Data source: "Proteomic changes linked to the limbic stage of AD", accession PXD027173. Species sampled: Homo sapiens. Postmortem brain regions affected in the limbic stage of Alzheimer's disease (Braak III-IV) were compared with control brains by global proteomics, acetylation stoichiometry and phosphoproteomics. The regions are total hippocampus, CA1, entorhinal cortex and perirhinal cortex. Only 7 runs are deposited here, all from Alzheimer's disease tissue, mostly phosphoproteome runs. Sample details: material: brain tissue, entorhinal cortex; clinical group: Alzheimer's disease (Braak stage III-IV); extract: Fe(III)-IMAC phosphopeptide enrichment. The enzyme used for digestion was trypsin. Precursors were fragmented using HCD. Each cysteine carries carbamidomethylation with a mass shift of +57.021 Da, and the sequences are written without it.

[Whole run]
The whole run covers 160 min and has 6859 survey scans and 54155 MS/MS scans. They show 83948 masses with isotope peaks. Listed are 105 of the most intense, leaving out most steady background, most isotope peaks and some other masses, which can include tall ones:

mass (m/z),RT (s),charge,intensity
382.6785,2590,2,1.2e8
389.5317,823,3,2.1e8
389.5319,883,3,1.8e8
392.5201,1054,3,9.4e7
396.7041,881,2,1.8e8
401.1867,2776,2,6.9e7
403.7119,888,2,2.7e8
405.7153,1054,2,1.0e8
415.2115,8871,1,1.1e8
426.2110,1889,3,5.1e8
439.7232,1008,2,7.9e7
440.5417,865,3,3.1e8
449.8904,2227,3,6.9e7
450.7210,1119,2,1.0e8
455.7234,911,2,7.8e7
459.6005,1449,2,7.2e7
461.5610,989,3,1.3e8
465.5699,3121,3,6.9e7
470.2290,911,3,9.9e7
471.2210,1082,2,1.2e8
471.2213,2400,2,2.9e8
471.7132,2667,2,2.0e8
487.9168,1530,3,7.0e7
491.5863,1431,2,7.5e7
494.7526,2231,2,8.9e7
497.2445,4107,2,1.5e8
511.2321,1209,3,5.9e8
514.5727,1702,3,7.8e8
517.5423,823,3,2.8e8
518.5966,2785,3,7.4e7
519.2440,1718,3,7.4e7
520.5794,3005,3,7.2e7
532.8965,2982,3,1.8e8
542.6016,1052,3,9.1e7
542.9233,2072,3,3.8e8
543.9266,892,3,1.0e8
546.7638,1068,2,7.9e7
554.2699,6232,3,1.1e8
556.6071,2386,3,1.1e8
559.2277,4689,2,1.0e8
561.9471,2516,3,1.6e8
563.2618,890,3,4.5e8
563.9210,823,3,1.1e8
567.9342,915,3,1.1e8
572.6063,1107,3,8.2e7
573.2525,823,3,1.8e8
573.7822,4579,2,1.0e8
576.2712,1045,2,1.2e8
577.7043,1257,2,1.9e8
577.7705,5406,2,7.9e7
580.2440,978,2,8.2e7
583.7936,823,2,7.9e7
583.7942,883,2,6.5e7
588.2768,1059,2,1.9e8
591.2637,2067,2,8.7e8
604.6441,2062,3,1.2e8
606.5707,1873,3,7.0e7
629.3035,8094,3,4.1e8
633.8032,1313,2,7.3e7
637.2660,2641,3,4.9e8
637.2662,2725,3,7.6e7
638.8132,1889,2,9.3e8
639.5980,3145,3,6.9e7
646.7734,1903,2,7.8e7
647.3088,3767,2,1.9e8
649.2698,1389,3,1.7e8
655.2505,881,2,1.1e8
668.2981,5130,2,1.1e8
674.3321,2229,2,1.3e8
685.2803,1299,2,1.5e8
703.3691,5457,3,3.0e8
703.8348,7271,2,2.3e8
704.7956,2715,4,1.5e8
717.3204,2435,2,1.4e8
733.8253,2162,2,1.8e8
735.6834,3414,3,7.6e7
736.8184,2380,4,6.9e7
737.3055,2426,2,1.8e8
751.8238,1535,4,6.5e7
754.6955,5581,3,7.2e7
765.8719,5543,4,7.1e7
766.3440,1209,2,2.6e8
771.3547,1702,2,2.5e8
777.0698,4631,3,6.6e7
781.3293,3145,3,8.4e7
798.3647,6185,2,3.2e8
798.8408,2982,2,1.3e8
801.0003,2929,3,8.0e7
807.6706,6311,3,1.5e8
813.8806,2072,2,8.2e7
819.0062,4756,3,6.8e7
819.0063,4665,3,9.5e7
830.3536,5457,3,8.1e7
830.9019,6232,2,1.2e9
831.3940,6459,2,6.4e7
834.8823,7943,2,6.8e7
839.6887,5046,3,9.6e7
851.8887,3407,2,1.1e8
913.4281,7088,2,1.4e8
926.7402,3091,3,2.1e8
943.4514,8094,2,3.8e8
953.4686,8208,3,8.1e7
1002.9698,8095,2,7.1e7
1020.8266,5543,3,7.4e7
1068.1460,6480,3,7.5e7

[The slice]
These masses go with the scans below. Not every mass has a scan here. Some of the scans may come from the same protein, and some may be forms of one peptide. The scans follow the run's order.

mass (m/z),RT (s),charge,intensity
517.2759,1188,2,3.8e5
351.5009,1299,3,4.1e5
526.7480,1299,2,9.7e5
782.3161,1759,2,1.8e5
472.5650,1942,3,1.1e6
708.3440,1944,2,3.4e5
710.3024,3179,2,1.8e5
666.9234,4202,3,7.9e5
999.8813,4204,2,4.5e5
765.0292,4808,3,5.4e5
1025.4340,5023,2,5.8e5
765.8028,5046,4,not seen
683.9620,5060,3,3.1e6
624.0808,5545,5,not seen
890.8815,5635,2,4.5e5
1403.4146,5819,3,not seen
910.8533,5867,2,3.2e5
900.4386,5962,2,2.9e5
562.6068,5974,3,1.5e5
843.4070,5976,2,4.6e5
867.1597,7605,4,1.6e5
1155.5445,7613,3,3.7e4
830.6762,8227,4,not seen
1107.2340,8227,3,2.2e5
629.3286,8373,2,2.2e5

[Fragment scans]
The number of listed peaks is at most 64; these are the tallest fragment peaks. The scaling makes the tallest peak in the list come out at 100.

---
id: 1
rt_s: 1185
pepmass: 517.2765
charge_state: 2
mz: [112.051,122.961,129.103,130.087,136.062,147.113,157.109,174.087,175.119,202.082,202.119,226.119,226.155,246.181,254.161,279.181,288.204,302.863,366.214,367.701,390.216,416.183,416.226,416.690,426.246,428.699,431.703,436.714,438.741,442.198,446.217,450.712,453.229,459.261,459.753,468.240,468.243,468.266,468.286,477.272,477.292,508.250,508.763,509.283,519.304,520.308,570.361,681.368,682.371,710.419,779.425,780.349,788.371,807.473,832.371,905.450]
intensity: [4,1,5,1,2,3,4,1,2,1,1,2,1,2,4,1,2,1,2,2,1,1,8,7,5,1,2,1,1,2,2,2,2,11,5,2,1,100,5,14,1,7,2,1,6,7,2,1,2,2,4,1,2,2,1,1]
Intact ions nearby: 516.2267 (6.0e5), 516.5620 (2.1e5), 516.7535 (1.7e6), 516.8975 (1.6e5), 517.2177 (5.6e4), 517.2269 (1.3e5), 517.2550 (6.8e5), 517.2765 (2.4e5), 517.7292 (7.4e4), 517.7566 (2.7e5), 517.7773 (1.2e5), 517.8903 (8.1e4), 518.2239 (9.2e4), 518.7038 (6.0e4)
Candidate: KPAS[Phospho]PQVVK - 0.90
Source protein: G protein-regulated inducer of neurite outgrowth 3 (GPRIN3, Q6ZVF9)
Identified fragments: 129.103 [y(1)-H2O+] | 130.087 [y(1)-NH3+] | 147.113 [y(1)+] | 226.155 [b(2)+] | 246.181 [y(2)+] | 279.181 [b(3)-H2O+] | 366.214 [b(4)-H3PO4+] | 453.229 [y(8)++] | 468.286 [precursor-H3PO4++] | 508.763 [precursor-NH3++] | 570.361 [y(5)+] | 710.419 [y(7)-H3PO4+] | 788.371 [b(7)+] | 807.473 [y(8)-H3PO4+] | 905.450 [y(8)+]

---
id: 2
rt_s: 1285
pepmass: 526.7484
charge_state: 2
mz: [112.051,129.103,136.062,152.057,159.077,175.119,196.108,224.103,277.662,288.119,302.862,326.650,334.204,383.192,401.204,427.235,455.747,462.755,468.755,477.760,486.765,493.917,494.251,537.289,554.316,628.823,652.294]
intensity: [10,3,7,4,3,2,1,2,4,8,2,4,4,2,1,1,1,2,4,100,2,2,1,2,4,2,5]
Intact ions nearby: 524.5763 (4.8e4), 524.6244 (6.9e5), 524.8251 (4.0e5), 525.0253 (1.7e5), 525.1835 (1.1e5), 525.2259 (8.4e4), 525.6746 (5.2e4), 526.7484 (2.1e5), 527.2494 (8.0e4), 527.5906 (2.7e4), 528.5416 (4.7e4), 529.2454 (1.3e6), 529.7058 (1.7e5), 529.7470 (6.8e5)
Candidate: TGELPGS[Phospho]RR - 0.99
Source protein: PHD finger protein 24 (PHF24, Q9UPV7)
Identified fragments: 159.077 [b(2)+] | 175.119 [y(1)+] | 277.662 [y(5)-H3PO4++] | 288.119 [b(3)+] | 326.650 [y(5)++] | 334.204 [y(6)-H3PO4++] | 383.192 [y(6)++] | 401.204 [b(4)+] | 427.235 [y(8)-H3PO4++] | 477.760 [precursor-H3PO4++] | 554.316 [y(5)-H3PO4+] | 652.294 [y(5)+]

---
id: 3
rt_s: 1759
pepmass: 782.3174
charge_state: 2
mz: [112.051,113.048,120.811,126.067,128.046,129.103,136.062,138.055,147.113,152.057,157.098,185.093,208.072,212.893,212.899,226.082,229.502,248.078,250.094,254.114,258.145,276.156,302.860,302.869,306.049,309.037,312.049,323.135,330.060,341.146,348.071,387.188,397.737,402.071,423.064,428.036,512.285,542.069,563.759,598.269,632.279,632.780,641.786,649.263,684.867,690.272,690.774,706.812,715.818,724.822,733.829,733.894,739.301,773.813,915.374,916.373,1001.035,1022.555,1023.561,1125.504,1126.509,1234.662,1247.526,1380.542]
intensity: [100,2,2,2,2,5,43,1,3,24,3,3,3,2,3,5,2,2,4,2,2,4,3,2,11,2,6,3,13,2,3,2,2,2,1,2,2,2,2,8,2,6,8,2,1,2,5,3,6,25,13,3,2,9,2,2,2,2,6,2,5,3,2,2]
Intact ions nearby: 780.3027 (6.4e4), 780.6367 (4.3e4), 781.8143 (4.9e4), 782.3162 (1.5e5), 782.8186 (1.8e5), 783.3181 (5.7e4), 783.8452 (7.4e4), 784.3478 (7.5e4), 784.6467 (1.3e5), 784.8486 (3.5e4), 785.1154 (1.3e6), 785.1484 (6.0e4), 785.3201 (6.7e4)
Candidate: SPSS[Phospho]PIHEEDEEK - 0.60 / SPS[Phospho]SPIHEEDEEK - 0.25
Source protein: E3 ubiquitin-protein ligase MGRN1 (MGRN1, O60291)
Identified fragments for the leading candidate: 129.103 [y(1)-H2O+] | 147.113 [y(1)+] | 157.098 [a(2)+] | 185.093 [b(2)+] | 254.114 [b(3)-H2O+] | 258.145 [y(2)-H2O+] | 276.156 [y(2)+] | 341.146 [b(4)-H3PO4+] | 387.188 [y(3)-H2O+] | 649.263 [b(6)+] | 690.272 [y(11)++] | 1125.504 [y(9)+]

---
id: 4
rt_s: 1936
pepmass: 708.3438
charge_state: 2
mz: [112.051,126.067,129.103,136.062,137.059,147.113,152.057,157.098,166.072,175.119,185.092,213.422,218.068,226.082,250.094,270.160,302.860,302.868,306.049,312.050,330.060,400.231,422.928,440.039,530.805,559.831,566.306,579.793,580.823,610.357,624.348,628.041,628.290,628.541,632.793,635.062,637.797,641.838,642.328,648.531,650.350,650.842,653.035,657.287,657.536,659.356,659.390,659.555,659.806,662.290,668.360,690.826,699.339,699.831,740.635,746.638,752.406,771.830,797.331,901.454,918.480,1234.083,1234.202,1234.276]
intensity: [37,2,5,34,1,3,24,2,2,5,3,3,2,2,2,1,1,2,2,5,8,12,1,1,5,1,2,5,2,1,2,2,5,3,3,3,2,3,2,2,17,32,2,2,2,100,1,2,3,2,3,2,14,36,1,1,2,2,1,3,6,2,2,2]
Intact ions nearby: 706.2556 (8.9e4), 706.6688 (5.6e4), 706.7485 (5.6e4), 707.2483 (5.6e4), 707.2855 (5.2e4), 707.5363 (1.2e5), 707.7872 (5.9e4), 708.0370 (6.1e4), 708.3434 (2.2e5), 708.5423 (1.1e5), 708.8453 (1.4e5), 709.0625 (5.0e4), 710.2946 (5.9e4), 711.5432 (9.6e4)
Candidate: QEPLRQPS[Phospho]PQR - 0.99
Source protein: Neuroligin-3 (NLGN3, Q9NZ94)
Identified fragments: 175.119 [y(1)+] | 400.231 [y(3)+] | 530.805 [y(9)-H3PO4++] | 566.306 [y(5)-H3PO4+] | 579.793 [y(9)++] | 624.348 [b(5)+] | 659.356 [precursor-H3PO4++] | 699.339 [precursor-H2O++] | 699.831 [precursor-NH3++] | 752.406 [b(6)+] | 918.480 [b(8)-H3PO4+]

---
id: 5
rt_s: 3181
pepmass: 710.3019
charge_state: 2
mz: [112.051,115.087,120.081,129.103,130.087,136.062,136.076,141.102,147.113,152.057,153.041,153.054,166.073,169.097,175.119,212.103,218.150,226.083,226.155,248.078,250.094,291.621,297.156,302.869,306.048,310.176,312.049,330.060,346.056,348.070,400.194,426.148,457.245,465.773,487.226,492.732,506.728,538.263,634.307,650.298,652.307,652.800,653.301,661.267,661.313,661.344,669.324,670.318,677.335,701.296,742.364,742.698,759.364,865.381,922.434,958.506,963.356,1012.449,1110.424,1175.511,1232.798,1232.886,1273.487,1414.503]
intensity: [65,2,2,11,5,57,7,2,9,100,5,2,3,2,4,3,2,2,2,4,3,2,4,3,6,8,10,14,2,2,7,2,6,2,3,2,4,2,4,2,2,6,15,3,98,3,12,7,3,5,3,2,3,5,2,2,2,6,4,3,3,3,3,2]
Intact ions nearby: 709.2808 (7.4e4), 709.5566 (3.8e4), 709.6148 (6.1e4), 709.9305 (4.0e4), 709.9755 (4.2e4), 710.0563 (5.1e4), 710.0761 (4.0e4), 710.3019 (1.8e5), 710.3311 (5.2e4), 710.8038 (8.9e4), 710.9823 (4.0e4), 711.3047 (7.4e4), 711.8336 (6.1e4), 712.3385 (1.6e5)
Candidate: RQDSPS[Phospho]PDFYK - 0.95
Source protein: Protocadherin gamma-C5 (PCDHGC5, Q9Y5F6)
Identified fragments: 120.081 [imm F] | 129.103 [y(1)-H2O+] | 130.087 [y(1)-NH3+] | 136.076 [imm Y] | 147.113 [y(1)+] | 310.176 [y(2)+] | 400.194 [b(3)+] | 457.245 [y(3)+] | 487.226 [b(4)+] | 506.728 [b(9)-H3PO4++] | 653.301 [b(6)-H3PO4+] | 661.313 [precursor-H3PO4++] | 669.324 [y(5)+] | 701.296 [precursor-H2O++] | 865.381 [b(8)-H3PO4+] | 922.434 [y(8)-H3PO4+] | 963.356 [b(8)+] | 1012.449 [b(9)-H3PO4+] | 1110.424 [b(9)+] | 1175.511 [b(10)-H3PO4+] | 1273.487 [b(10)+]

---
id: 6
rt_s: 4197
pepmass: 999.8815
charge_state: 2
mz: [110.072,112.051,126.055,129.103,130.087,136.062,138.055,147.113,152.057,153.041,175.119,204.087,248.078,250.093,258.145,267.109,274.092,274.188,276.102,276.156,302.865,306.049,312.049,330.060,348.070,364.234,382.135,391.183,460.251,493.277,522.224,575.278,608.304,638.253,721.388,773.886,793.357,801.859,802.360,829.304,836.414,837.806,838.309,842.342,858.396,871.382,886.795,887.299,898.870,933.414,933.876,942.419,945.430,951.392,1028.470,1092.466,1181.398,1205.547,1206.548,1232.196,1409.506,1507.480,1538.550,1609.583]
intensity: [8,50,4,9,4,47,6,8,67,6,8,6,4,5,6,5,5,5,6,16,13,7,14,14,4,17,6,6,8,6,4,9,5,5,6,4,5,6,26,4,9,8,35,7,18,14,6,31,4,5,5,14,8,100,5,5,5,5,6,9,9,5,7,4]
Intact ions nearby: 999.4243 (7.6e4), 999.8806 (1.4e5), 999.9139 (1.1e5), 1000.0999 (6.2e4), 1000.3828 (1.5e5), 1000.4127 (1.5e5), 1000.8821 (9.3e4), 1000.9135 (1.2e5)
Candidate: LLHEDLDES[Phospho]DDDMDEK - 0.90
Source protein: Arf-GAP with SH3 domain, ANK repeat and PH domain-containing protein 2 (ASAP2, O43150)
Identified fragments: 110.072 [imm H] | 129.103 [y(1)-H2O+] | 130.087 [y(1)-NH3+] | 147.113 [y(1)+] | 258.145 [y(2)-H2O+] | 276.156 [y(2)+] | 364.234 [b(3)+] | 391.183 [y(3)+] | 493.277 [b(4)+] | 522.224 [y(4)+] | 608.304 [b(5)+] | 721.388 [b(6)+] | 836.414 [b(7)+] | 837.806 [y(14)-H3PO4++] | 886.795 [y(14)++]

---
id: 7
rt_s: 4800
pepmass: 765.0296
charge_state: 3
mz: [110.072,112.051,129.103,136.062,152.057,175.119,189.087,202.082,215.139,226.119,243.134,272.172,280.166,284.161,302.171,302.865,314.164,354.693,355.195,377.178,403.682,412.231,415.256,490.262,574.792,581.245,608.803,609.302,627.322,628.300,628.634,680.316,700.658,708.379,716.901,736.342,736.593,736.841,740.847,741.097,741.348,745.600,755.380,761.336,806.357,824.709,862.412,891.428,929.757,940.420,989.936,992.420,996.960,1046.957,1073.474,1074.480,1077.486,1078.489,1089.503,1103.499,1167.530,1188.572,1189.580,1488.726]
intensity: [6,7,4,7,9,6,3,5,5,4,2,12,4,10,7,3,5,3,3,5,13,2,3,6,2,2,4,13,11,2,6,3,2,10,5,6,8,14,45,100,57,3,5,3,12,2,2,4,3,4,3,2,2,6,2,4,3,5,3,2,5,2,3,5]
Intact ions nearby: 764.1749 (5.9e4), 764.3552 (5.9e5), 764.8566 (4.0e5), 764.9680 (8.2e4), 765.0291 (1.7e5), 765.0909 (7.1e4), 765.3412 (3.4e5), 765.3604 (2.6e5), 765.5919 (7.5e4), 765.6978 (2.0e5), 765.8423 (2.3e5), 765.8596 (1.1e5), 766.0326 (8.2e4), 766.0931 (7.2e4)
Candidate: TSLIAASGKEDDLGEPQAAS[Phospho]PR - 0.90
Source protein: G protein-regulated inducer of neurite outgrowth 3 (GPRIN3, Q6ZVF9)
Identified fragments: 175.119 [y(1)+] | 189.087 [b(2)+] | 272.172 [y(2)+] | 284.161 [b(3)-H2O+] | 302.171 [b(3)+] | 354.693 [y(7)-H3PO4++] | 403.682 [y(7)++] | 412.231 [y(4)-H3PO4+] | 415.256 [b(4)+] | 581.245 [y(5)+] | 708.379 [y(7)-H3PO4+] | 806.357 [y(7)+] | 992.420 [y(9)+] | 1188.572 [b(12)+] | 1189.580 [b(12)+ M+1]

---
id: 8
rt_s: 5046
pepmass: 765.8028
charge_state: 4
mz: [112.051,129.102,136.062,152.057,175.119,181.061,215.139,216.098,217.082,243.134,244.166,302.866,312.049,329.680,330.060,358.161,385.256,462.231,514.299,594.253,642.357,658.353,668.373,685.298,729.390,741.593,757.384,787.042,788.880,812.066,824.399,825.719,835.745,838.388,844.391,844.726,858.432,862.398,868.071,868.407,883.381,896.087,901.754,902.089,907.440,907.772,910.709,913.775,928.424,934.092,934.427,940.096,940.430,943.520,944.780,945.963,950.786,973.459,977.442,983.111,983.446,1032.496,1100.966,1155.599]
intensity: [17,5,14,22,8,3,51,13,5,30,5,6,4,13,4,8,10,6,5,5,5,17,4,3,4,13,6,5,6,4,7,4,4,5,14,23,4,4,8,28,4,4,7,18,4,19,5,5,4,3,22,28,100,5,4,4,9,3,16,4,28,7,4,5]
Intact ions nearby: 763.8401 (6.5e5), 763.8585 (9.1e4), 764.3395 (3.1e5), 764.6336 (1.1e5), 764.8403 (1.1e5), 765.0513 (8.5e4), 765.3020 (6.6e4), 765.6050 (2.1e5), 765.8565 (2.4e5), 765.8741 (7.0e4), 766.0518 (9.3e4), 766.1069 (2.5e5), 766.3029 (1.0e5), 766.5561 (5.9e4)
Candidate: SQSDLDDQHDYDSVAS[Phospho]DEDTDQEPLR - 0.25 / SQSDLDDQHDYDS[Phospho]VASDEDTDQEPLR - 0.25 / SQS[Phospho]DLDDQHDYDSVASDEDTDQEPLR - 0.20 / SQSDLDDQHDY[Phospho]DSVASDEDTDQEPLR - 0.15
Source protein: ARF GTPase-activating protein GIT1 (GIT1, Q9Y2X7)
Identified fragments for the leading candidate: 175.119 [y(1)+] | 216.098 [b(2)+] | 385.256 [y(3)+] | 514.299 [y(4)+] | 642.357 [y(5)+] | 757.384 [y(6)+] | 858.432 [y(7)+] | 973.459 [y(8)+]

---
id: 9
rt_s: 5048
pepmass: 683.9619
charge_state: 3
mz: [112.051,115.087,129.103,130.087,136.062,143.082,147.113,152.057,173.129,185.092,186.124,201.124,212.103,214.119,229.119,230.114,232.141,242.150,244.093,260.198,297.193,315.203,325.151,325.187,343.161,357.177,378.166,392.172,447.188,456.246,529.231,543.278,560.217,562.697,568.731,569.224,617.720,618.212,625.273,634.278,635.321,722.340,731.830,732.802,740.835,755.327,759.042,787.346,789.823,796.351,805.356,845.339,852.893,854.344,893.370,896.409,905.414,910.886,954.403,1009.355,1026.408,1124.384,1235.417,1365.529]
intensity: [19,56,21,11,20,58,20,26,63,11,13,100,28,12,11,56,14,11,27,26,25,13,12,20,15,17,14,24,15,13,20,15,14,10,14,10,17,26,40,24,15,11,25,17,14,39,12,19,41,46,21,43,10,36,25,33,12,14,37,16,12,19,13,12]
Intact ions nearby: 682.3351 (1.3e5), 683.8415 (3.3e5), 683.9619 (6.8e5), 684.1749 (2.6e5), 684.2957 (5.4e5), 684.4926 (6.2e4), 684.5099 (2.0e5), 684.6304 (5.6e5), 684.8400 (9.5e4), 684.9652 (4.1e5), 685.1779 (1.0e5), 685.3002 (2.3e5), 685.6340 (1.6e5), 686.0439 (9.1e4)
Candidate: AASIENVLQDSS[Phospho]PEHCGR - 0.80 / AASIENVLQDS[Phospho]SPEHCGR - 0.15
Source protein: E3 ubiquitin-protein ligase MGRN1 (MGRN1, O60291)
Identified fragments for the leading candidate: 115.087 [a(2)+] | 143.082 [b(2)+] | 173.129 [SI-CO internal] | 186.124 [NV-CO internal] | 201.124 [SI internal] | 212.103 [b(3)-H2O+] | 214.119 [NV internal] | 230.114 [b(3)+] | 232.141 [y(2)+] | 242.150 [LQ internal] | 244.093 [EN internal] | 325.151 [ENV-H2O internal] | 325.187 [b(4)-H2O+] | 343.161 [ENV internal] | 357.177 [IEN internal] | 378.166 [y(6)++] | 392.172 [y(3)+] | 456.246 [IENV internal] | 529.231 [y(4)+] | 562.697 [y(9)++] | 617.720 [y(10)-H2O++] | 618.212 [y(10)-NH3++] | 634.278 [y(11)-H3PO4++] | 732.802 [y(12)++] | 740.835 [y(13)-H3PO4++] | 755.327 [y(6)+] | 789.823 [y(13)++] | 805.356 [y(14)-H3PO4++] | 845.339 [y(14)-H2O++] | 854.344 [y(14)++] | 905.414 [y(16)-H3PO4++] | 910.886 [y(15)++] | 954.403 [y(16)++] | 1009.355 [y(8)+] | 1026.408 [y(9)-H3PO4+] | 1124.384 [y(9)+] | 1235.417 [y(10)-NH3+] | 1365.529 [y(11)+]

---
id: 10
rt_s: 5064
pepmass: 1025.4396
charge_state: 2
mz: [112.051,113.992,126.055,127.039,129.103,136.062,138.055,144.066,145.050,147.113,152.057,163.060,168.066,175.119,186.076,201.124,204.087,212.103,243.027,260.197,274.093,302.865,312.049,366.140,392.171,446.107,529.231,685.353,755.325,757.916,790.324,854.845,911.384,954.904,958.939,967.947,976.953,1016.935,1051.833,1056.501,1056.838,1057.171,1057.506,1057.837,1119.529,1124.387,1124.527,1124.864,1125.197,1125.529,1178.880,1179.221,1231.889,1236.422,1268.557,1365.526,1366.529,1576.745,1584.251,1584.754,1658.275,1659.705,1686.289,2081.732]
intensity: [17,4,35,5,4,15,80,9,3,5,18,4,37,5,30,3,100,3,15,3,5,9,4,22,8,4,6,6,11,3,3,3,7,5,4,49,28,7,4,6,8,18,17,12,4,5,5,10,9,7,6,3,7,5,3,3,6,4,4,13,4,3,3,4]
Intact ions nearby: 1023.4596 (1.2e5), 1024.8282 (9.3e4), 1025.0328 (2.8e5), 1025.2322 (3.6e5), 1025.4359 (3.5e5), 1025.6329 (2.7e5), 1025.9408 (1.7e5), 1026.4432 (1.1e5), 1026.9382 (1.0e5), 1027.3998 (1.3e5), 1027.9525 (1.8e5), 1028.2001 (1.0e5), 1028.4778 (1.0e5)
Candidate: AASIENVLQDSS[Phospho]PEHCGR - 0.50 / AASIENVLQDS[Phospho]SPEHCGR - 0.40
Source protein: E3 ubiquitin-protein ligase MGRN1 (MGRN1, O60291)
Identified fragments for the leading candidate: 175.119 [y(1)+] | 212.103 [b(3)-H2O+] | 392.171 [y(3)+] | 529.231 [y(4)+] | 685.353 [b(7)+] | 755.325 [y(6)+] | 911.384 [y(8)-H3PO4+] | 1016.935 [precursor-NH3++] | 1124.387 [y(9)+] | 1365.526 [y(11)+]

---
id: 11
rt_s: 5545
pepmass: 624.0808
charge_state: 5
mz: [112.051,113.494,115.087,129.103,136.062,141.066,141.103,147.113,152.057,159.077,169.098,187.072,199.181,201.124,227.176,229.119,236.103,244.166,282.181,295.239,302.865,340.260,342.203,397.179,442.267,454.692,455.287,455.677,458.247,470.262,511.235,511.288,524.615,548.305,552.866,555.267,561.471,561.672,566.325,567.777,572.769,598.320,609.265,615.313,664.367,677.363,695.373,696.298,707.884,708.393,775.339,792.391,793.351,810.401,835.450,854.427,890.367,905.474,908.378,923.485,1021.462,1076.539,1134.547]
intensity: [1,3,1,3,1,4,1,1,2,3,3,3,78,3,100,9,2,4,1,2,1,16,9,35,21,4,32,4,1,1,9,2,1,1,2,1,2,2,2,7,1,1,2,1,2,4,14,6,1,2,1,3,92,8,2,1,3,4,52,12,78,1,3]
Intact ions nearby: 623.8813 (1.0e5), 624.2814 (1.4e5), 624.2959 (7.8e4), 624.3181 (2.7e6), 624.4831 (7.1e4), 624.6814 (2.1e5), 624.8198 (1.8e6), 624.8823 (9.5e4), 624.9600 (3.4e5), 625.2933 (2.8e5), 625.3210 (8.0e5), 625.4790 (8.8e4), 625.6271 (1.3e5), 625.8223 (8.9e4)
Candidate: no confident match

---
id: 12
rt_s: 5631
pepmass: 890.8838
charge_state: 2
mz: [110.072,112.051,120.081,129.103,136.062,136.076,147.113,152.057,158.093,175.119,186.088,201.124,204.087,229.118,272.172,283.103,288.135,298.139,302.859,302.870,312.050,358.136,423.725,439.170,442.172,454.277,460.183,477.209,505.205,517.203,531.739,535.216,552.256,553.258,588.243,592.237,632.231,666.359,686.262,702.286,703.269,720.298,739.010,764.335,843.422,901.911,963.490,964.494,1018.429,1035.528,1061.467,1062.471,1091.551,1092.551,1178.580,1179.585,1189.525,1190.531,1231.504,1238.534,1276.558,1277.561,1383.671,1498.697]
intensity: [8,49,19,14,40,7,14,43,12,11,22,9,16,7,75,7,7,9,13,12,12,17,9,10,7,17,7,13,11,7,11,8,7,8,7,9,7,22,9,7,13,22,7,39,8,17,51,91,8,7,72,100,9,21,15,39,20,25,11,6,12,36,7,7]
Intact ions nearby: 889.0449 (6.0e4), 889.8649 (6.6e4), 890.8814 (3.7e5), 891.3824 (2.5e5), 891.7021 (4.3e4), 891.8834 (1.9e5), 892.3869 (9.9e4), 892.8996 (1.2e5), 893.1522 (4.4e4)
Candidate: NAN[Deamidated]GFSGAPAEPDLS[Phospho]PR - 0.90
Source protein: G protein-regulated inducer of neurite outgrowth 3 (GPRIN3, Q6ZVF9)
Identified fragments: 120.081 [imm F] | 158.093 [a(2)+] | 175.119 [y(1)+] | 186.088 [b(2)+] | 201.124 [DL-CO internal] | 229.118 [DL internal] | 272.172 [y(2)+] | 283.103 [b(3)-H2O+] | 298.139 [PAE internal] | 358.136 [b(4)+] | 439.170 [y(3)+] | 454.277 [y(4)-H3PO4+] | 477.209 [a(5)+] | 505.205 [b(5)+] | 552.256 [y(4)+] | 592.237 [b(6)+] | 632.231 [b(7)-NH3+] | 666.359 [y(6)-H3PO4+] | 702.286 [b(8)-H2O+] | 703.269 [b(8)-NH3+] | 720.298 [b(8)+] | 764.335 [y(6)+] | 963.490 [y(9)-H3PO4+] | 1061.467 [y(9)+] | 1091.551 [y(11)-H3PO4+] | 1178.580 [y(12)-H3PO4+] | 1189.525 [y(11)+] | 1190.531 [y(11)+ M+1] | 1276.558 [y(12)+]

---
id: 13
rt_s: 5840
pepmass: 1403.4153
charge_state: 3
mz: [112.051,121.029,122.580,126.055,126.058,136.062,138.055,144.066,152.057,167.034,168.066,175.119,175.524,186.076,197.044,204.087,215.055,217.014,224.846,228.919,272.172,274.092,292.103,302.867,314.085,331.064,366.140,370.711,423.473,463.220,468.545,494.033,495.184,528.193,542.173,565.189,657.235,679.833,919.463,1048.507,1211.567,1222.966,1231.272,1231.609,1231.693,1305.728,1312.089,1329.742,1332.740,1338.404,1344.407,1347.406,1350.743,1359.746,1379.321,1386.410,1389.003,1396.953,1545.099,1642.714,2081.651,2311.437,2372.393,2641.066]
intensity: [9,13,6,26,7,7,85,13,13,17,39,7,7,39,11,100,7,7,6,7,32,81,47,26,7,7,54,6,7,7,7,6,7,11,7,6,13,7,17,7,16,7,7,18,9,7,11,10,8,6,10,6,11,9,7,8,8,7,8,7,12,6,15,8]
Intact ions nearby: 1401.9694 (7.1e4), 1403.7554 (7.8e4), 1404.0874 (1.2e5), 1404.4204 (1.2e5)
Candidate: unidentified

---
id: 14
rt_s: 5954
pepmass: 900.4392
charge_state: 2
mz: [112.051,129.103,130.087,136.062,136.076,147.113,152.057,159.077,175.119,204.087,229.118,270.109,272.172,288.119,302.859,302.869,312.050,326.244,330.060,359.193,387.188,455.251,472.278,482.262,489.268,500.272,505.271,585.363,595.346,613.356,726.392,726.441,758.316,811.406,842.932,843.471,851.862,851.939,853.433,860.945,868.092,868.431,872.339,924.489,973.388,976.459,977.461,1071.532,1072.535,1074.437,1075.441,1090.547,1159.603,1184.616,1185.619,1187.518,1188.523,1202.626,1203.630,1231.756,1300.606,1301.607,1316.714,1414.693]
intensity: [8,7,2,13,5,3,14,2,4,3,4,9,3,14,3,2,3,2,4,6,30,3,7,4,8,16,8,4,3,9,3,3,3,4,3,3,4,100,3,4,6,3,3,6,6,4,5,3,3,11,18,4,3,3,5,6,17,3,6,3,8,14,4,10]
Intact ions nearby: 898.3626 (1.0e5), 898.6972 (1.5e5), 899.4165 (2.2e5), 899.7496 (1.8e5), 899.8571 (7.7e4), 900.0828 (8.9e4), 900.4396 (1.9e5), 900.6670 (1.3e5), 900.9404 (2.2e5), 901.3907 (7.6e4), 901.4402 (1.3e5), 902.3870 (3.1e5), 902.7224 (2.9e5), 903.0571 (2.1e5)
Candidate: GTEVIIITTDTS[Phospho]PSGTK - 0.85 / GTEVIIITTDT[Phospho]SPSGTK - 0.15
Source protein: Ankyrin repeat domain-containing protein 34A (ANKRD34A, Q69YU3)
Identified fragments for the leading candidate: 129.103 [y(1)-H2O+] | 130.087 [y(1)-NH3+] | 147.113 [y(1)+] | 159.077 [b(2)+] | 270.109 [b(3)-H2O+] | 288.119 [b(3)+] | 326.244 [VII internal] | 359.193 [a(4)+] | 387.188 [b(4)+] | 472.278 [a(5)+] | 482.262 [b(5)-H2O+] | 489.268 [y(5)+] | 500.272 [b(5)+] | 585.363 [a(6)+] | 595.346 [b(6)-H2O+] | 613.356 [b(6)+] | 726.441 [b(7)+] | 872.339 [y(8)+] | 973.388 [y(9)+] | 976.459 [y(10)-H3PO4+] | 977.461 [y(10)-H3PO4+ M+1] | 1074.437 [y(10)+] | 1187.518 [y(11)+] | 1202.626 [y(12)-H3PO4+] | 1300.606 [y(12)+]

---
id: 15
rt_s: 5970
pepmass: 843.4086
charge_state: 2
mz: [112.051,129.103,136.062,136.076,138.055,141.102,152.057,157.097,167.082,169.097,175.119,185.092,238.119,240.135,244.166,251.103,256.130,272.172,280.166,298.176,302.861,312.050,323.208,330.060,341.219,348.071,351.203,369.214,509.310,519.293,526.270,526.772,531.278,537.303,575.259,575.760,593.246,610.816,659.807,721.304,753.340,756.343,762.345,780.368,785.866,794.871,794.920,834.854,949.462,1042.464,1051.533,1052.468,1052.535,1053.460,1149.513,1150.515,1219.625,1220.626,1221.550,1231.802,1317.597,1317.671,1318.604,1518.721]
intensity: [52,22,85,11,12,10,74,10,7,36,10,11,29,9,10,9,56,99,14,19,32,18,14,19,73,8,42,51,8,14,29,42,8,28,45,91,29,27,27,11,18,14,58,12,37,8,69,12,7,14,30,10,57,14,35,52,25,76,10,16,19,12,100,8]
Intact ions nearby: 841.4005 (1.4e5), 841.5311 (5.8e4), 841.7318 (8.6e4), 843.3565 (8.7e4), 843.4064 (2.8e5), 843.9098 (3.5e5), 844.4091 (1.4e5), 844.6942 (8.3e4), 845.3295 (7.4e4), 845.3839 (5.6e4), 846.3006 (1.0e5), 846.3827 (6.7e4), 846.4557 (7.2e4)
Candidate: APSLPAPPYAGAPGS[Phospho]PR - 0.99
Source protein: Ankyrin repeat domain-containing protein 34A (ANKRD34A, Q69YU3)
Identified fragments: 136.076 [imm Y] | 141.102 [a(2)+] | 169.097 [b(2)+] | 175.119 [y(1)+] | 238.119 [b(3)-H2O+] | 256.130 [b(3)+] | 272.172 [y(2)+] | 280.166 [PSL-H2O internal] | 298.176 [PSL internal] | 341.219 [a(4)+] | 351.203 [b(4)-H2O+] | 369.214 [b(4)+] | 509.310 [a(6)+] | 519.293 [b(6)-H2O+] | 526.270 [y(11)-H3PO4++] | 537.303 [b(6)+] | 575.259 [y(11)++] | 593.246 [y(5)+] | 721.304 [y(7)+] | 1051.533 [y(11)-H3PO4+] | 1149.513 [y(11)+] | 1219.625 [y(13)-H3PO4+] | 1317.597 [y(13)+]

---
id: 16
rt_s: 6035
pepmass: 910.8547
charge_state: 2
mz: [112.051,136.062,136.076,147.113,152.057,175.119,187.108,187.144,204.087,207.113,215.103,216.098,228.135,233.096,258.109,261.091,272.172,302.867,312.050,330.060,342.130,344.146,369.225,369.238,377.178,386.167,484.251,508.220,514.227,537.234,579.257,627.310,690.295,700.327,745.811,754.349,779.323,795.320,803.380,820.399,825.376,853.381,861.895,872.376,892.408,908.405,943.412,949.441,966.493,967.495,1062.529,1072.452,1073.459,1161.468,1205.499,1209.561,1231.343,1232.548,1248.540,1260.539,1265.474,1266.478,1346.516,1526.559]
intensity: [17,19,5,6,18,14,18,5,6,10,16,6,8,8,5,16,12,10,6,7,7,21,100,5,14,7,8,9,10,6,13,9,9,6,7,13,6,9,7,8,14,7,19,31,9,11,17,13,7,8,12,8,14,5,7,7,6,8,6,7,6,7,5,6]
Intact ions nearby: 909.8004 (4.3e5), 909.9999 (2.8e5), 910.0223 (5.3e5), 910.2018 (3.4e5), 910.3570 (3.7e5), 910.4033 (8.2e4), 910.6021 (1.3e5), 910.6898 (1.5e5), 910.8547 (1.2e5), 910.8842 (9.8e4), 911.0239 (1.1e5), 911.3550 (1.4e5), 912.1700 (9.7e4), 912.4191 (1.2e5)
Candidate: PEDMEM[Oxidation]EAGDTDDPPR - 0.75 / PEDM[Oxidation]EMEAGDTDDPPR - 0.25
Source protein: Ubiquitin carboxyl-terminal hydrolase 7 (USP7, Q93009)
Identified fragments for the leading candidate: 175.119 [y(1)+] | 258.109 [EAG internal] | 272.172 [y(2)+] | 342.130 [b(3)+] | 369.225 [y(3)+] | 484.251 [y(4)+] | 700.327 [y(6)+] | 872.376 [y(8)+] | 943.412 [y(9)+] | 1072.452 [y(10)+]

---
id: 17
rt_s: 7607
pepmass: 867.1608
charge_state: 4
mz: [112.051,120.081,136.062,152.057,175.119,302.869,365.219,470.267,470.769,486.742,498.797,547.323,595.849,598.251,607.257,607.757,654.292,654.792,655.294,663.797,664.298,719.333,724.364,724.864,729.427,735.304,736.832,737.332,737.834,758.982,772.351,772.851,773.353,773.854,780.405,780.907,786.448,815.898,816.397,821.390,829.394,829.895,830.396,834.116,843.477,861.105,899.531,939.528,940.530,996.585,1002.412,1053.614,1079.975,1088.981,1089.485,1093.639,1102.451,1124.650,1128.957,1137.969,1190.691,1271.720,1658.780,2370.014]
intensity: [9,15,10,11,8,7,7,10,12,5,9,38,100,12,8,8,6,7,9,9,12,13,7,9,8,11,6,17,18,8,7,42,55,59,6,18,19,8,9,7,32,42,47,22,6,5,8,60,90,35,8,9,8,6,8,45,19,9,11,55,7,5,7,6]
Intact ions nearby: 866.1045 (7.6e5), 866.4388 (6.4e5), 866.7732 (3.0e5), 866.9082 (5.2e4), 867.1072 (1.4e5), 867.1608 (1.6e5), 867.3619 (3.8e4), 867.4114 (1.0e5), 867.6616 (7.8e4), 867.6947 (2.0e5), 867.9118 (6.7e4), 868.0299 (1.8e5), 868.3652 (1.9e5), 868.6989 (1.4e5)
Candidate: S[Phospho]PSSPIHEEDEEKLSEDVDAPPPLGGAELALR picked at isotope +1 - 0.40 / SPSS[Phospho]PIHEEDEEKLSEDVDAPPPLGGAELALR picked at isotope +1 - 0.35 / SPS[Phospho]SPIHEEDEEKLSEDVDAPPPLGGAELALR picked at isotope +1 - 0.10
Source protein: E3 ubiquitin-protein ligase MGRN1 (MGRN1, O60291)
Identified fragments for the leading candidate: 175.119 [y(1)+] | 365.219 [y(7)++] | 498.797 [y(10)++] | 547.323 [y(11)++] | 595.849 [y(12)++] | 729.427 [y(7)+] | 735.304 [b(19)+++] | 758.982 [b(20)+++] | 786.448 [y(8)+] | 899.531 [y(9)+] | 996.585 [y(10)+] | 1088.981 [b(20)-H3PO4++] | 1089.485 [b(20)-H3PO4++ M+1] | 1093.639 [y(11)+] | 1102.451 [b(19)++] | 1128.957 [b(20)-H2O++] | 1137.969 [b(20)++] | 1190.691 [y(12)+]

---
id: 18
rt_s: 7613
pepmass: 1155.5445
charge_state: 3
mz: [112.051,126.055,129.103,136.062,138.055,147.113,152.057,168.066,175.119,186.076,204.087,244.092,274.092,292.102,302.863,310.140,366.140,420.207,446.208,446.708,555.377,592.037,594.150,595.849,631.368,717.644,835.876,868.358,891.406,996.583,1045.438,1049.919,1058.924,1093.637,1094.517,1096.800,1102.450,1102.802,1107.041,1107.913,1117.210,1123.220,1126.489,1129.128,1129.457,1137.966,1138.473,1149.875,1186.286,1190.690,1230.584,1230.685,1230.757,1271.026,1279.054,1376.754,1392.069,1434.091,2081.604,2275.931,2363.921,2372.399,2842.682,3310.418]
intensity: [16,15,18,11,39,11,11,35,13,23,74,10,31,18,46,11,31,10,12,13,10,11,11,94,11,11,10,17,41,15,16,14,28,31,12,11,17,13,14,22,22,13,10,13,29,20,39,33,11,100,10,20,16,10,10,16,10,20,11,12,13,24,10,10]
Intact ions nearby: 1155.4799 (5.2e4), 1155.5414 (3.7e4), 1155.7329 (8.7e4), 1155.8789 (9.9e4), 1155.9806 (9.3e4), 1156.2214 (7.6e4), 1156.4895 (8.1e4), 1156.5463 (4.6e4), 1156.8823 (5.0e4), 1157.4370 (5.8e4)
Candidate: S[Phospho]PSSPIHEEDEEKLSEDVDAPPPLGGAELALR - 0.45 / SPSS[Phospho]PIHEEDEEKLSEDVDAPPPLGGAELALR - 0.10
Source protein: E3 ubiquitin-protein ligase MGRN1 (MGRN1, O60291), if the peptide is right
Identified fragments for the leading candidate: 175.119 [y(1)+] | 595.849 [y(12)++] | 631.368 [y(13)++] | 996.583 [y(10)+] | 1093.637 [y(11)+] | 1102.450 [b(19)++] | 1129.457 [b(20)-NH3++] | 1137.966 [b(20)++] | 1138.473 [b(20)++ M+1] | 1149.875 [precursor-NH3+++] | 1190.690 [y(12)+] | 1376.754 [y(14)+]

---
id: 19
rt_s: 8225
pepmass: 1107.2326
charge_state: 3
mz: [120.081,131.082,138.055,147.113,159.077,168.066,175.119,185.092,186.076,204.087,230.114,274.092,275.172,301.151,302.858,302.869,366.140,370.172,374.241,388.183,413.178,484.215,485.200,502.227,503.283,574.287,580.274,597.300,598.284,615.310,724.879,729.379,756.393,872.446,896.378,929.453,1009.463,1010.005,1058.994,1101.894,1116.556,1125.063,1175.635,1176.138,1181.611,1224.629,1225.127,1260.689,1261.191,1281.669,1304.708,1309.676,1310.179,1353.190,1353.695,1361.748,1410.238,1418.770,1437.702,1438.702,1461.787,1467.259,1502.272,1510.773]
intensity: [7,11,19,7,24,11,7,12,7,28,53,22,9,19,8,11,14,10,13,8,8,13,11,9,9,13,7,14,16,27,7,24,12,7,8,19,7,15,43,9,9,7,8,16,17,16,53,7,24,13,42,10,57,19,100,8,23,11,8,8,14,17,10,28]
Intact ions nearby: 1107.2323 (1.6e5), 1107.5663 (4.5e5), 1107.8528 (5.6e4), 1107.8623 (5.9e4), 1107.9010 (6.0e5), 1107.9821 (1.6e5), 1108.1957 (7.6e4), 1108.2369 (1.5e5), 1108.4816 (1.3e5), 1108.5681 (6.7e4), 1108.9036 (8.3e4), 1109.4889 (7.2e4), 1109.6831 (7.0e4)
Candidate: SAAASNLSGLSLQEAQQILNVSKLS[Phospho]PEEVQK - 0.99
Source protein: Isoform 3 of Coronin-7 (CORO7, P57737-3) (or a close relative)
Identified fragments: 131.082 [a(2)+] | 147.113 [y(1)+] | 159.077 [b(2)+] | 230.114 [b(3)+] | 275.172 [y(2)+] | 301.151 [b(4)+] | 370.172 [b(5)-H2O+] | 374.241 [y(3)+] | 388.183 [b(5)+] | 484.215 [b(6)-H2O+] | 485.200 [b(6)-NH3+] | 502.227 [b(6)+] | 503.283 [y(4)+] | 597.300 [b(7)-H2O+] | 598.284 [b(7)-NH3+] | 615.310 [b(7)+] | 729.379 [y(6)+] | 872.446 [b(10)+] | 896.378 [y(7)+] | 1009.463 [y(8)+] | 1175.635 [y(21)-H3PO4++] | 1176.138 [y(21)-H3PO4++ M+1] | 1224.629 [y(21)++] | 1260.689 [y(23)-H3PO4++] | 1309.676 [y(23)++] | 1353.190 [y(24)++] | 1437.702 [y(12)+] | 1438.702 [y(12)+ M+1]

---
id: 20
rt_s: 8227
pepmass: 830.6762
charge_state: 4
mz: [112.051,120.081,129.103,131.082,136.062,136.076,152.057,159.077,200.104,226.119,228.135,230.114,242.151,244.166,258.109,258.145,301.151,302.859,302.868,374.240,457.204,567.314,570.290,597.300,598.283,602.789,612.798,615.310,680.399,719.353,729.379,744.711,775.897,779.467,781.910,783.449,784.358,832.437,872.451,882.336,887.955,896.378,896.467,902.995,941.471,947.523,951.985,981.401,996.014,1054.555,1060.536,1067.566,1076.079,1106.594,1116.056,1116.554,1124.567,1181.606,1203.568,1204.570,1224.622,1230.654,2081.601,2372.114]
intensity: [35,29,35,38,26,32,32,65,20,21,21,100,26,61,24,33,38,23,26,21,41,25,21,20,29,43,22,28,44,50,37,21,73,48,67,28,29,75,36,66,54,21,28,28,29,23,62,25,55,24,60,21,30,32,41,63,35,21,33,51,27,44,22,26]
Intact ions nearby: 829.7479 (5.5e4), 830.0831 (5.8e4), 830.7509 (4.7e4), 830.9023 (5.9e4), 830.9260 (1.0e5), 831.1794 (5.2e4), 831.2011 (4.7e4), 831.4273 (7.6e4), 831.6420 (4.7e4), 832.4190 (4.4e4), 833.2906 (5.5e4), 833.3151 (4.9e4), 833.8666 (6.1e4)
Same neutral mass as scan 19, at another charge and at about the same time. Shared peaks include that scan's b(3)+, b(4)+, b(7)+, b(10)+, y(3)+, y(6)+, y(7)+ and y(21)++.
Candidate: SAAASNLSGLSLQEAQQILNVSKLS[Phospho]PEEVQK - 0.95
Source protein: Isoform 3 of Coronin-7 (CORO7, P57737-3) (or a close relative)
Identified fragments: 129.103 [y(1)-H2O+] | 131.082 [a(2)+] | 159.077 [b(2)+] | 200.104 [AQ internal] | 228.135 [NL internal] | 230.114 [b(3)+] | 242.151 [LQ internal] | 258.109 [QE internal] | 258.145 [y(2)-NH3+] | 301.151 [b(4)+] | 374.240 [y(3)+] | 457.204 [QEAQ internal] | 597.300 [b(7)-H2O+] | 598.283 [b(7)-NH3+] | 612.798 [y(10)++] | 615.310 [b(7)+] | 719.353 [y(12)++] | 729.379 [y(6)+] | 775.897 [y(13)++] | 783.449 [y(14)-H3PO4++] | 832.437 [y(14)++] | 872.451 [b(10)+] | 887.955 [y(15)-NH3++] | 896.378 [y(7)+] | 896.467 [y(15)++] | 941.471 [b(11)-H2O+] | 951.985 [y(16)-NH3++] | 996.014 [y(17)++] | 1060.536 [y(18)++] | 1116.056 [y(19)-NH3++] | 1116.554 [y(19)-NH3++ M+1] | 1124.567 [y(19)++] | 1224.622 [y(21)++]

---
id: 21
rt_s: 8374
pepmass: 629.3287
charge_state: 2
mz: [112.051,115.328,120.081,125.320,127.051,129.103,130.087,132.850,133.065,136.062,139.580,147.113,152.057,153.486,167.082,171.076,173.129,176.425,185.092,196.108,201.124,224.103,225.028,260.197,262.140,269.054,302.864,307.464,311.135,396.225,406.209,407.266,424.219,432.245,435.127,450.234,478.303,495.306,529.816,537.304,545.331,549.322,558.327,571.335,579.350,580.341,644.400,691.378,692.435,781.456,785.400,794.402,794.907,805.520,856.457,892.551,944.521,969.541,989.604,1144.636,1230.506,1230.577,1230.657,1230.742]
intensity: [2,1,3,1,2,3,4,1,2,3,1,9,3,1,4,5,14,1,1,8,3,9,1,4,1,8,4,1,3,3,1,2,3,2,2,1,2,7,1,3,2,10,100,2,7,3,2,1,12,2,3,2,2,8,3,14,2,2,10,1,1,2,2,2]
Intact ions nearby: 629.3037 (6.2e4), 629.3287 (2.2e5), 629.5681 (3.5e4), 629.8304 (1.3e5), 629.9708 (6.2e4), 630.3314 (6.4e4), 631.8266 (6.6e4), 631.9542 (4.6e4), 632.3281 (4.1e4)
Candidate: TS[Phospho]PSILTAFLK - 0.98
Source protein: G protein-regulated inducer of neurite outgrowth 3 (GPRIN3, Q6ZVF9)
Identified fragments: 120.081 [imm F] | 129.103 [y(1)-H2O+] | 130.087 [y(1)-NH3+] | 147.113 [y(1)+] | 171.076 [b(2)-H3PO4+] | 260.197 [y(2)+] | 269.054 [b(2)+] | 407.266 [y(3)+] | 435.127 [b(4)-H2O+] | 478.303 [y(4)+] | 495.306 [y(9)++] | 529.816 [y(10)-H3PO4++] | 579.350 [y(5)+] | 580.341 [precursor-H3PO4++] | 692.435 [y(6)+] | 805.520 [y(7)+] | 892.551 [y(8)+] | 989.604 [y(9)+]

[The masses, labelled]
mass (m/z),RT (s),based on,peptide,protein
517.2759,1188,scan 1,KPAS[Phospho]PQVVK,GPRIN3
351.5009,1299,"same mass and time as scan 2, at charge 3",TGELPGS[Phospho]RR,PHF24
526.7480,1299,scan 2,TGELPGS[Phospho]RR,PHF24
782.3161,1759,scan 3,SPSS[Phospho]PIHEEDEEK (site uncertain),MGRN1
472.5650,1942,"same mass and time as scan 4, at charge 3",QEPLRQPS[Phospho]PQR,NLGN3
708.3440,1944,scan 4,QEPLRQPS[Phospho]PQR,NLGN3
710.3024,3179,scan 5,RQDSPS[Phospho]PDFYK,PCDHGC5
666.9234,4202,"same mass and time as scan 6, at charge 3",LLHEDLDES[Phospho]DDDMDEK,ASAP2
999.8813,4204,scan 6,LLHEDLDES[Phospho]DDDMDEK,ASAP2
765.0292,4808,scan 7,TSLIAASGKEDDLGEPQAAS[Phospho]PR,GPRIN3
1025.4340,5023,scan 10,AASIENVLQDSS[Phospho]PEHCGR (site uncertain),MGRN1
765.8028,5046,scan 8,SQSDLDDQHDYDSVAS[Phospho]DEDTDQEPLR (site uncertain),GIT1
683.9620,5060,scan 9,AASIENVLQDSS[Phospho]PEHCGR (site uncertain),MGRN1
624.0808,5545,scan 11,no label,-
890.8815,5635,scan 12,NAN[Deamidated]GFSGAPAEPDLS[Phospho]PR,GPRIN3
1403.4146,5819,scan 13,no label,-
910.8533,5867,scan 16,PEDMEM[Oxidation]EAGDTDDPPR (site uncertain),USP7
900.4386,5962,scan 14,GTEVIIITTDTS[Phospho]PSGTK (site uncertain),ANKRD34A
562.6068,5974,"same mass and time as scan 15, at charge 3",APSLPAPPYAGAPGS[Phospho]PR,ANKRD34A
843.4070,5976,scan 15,APSLPAPPYAGAPGS[Phospho]PR,ANKRD34A
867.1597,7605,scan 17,S[Phospho]PSSPIHEEDEEKLSEDVDAPPPLGGAELALR picked at isotope +1 (site uncertain),MGRN1
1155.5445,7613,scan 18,S[Phospho]PSSPIHEEDEEKLSEDVDAPPPLGGAELALR (only a guess),"MGRN1, if the peptide is right"
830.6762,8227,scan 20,SAAASNLSGLSLQEAQQILNVSKLS[Phospho]PEEVQK,CORO7 (or a close relative)
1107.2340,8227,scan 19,SAAASNLSGLSLQEAQQILNVSKLS[Phospho]PEEVQK,CORO7 (or a close relative)
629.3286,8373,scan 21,TS[Phospho]PSILTAFLK,GPRIN3

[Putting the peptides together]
- Scans 1, 7, 12 and 21: 4 peptides of G protein-regulated inducer of neurite outgrowth 3 (GPRIN3, Q6ZVF9). These scans cover residues 13-34, 43-59, 335-345 and 539-547 of its 776 residues.
- Scans 3, 9, 10 and 17: 3 peptides of E3 ubiquitin-protein ligase MGRN1 (MGRN1, O60291). These scans cover residues 457-488 and 513-530 of its 552 residues. Scan 18 may belong here too.
- Scans 14 and 15: 2 peptides of Ankyrin repeat domain-containing protein 34A (ANKRD34A, Q69YU3). These scans cover residues 138-154 and 447-463 of its 496 residues.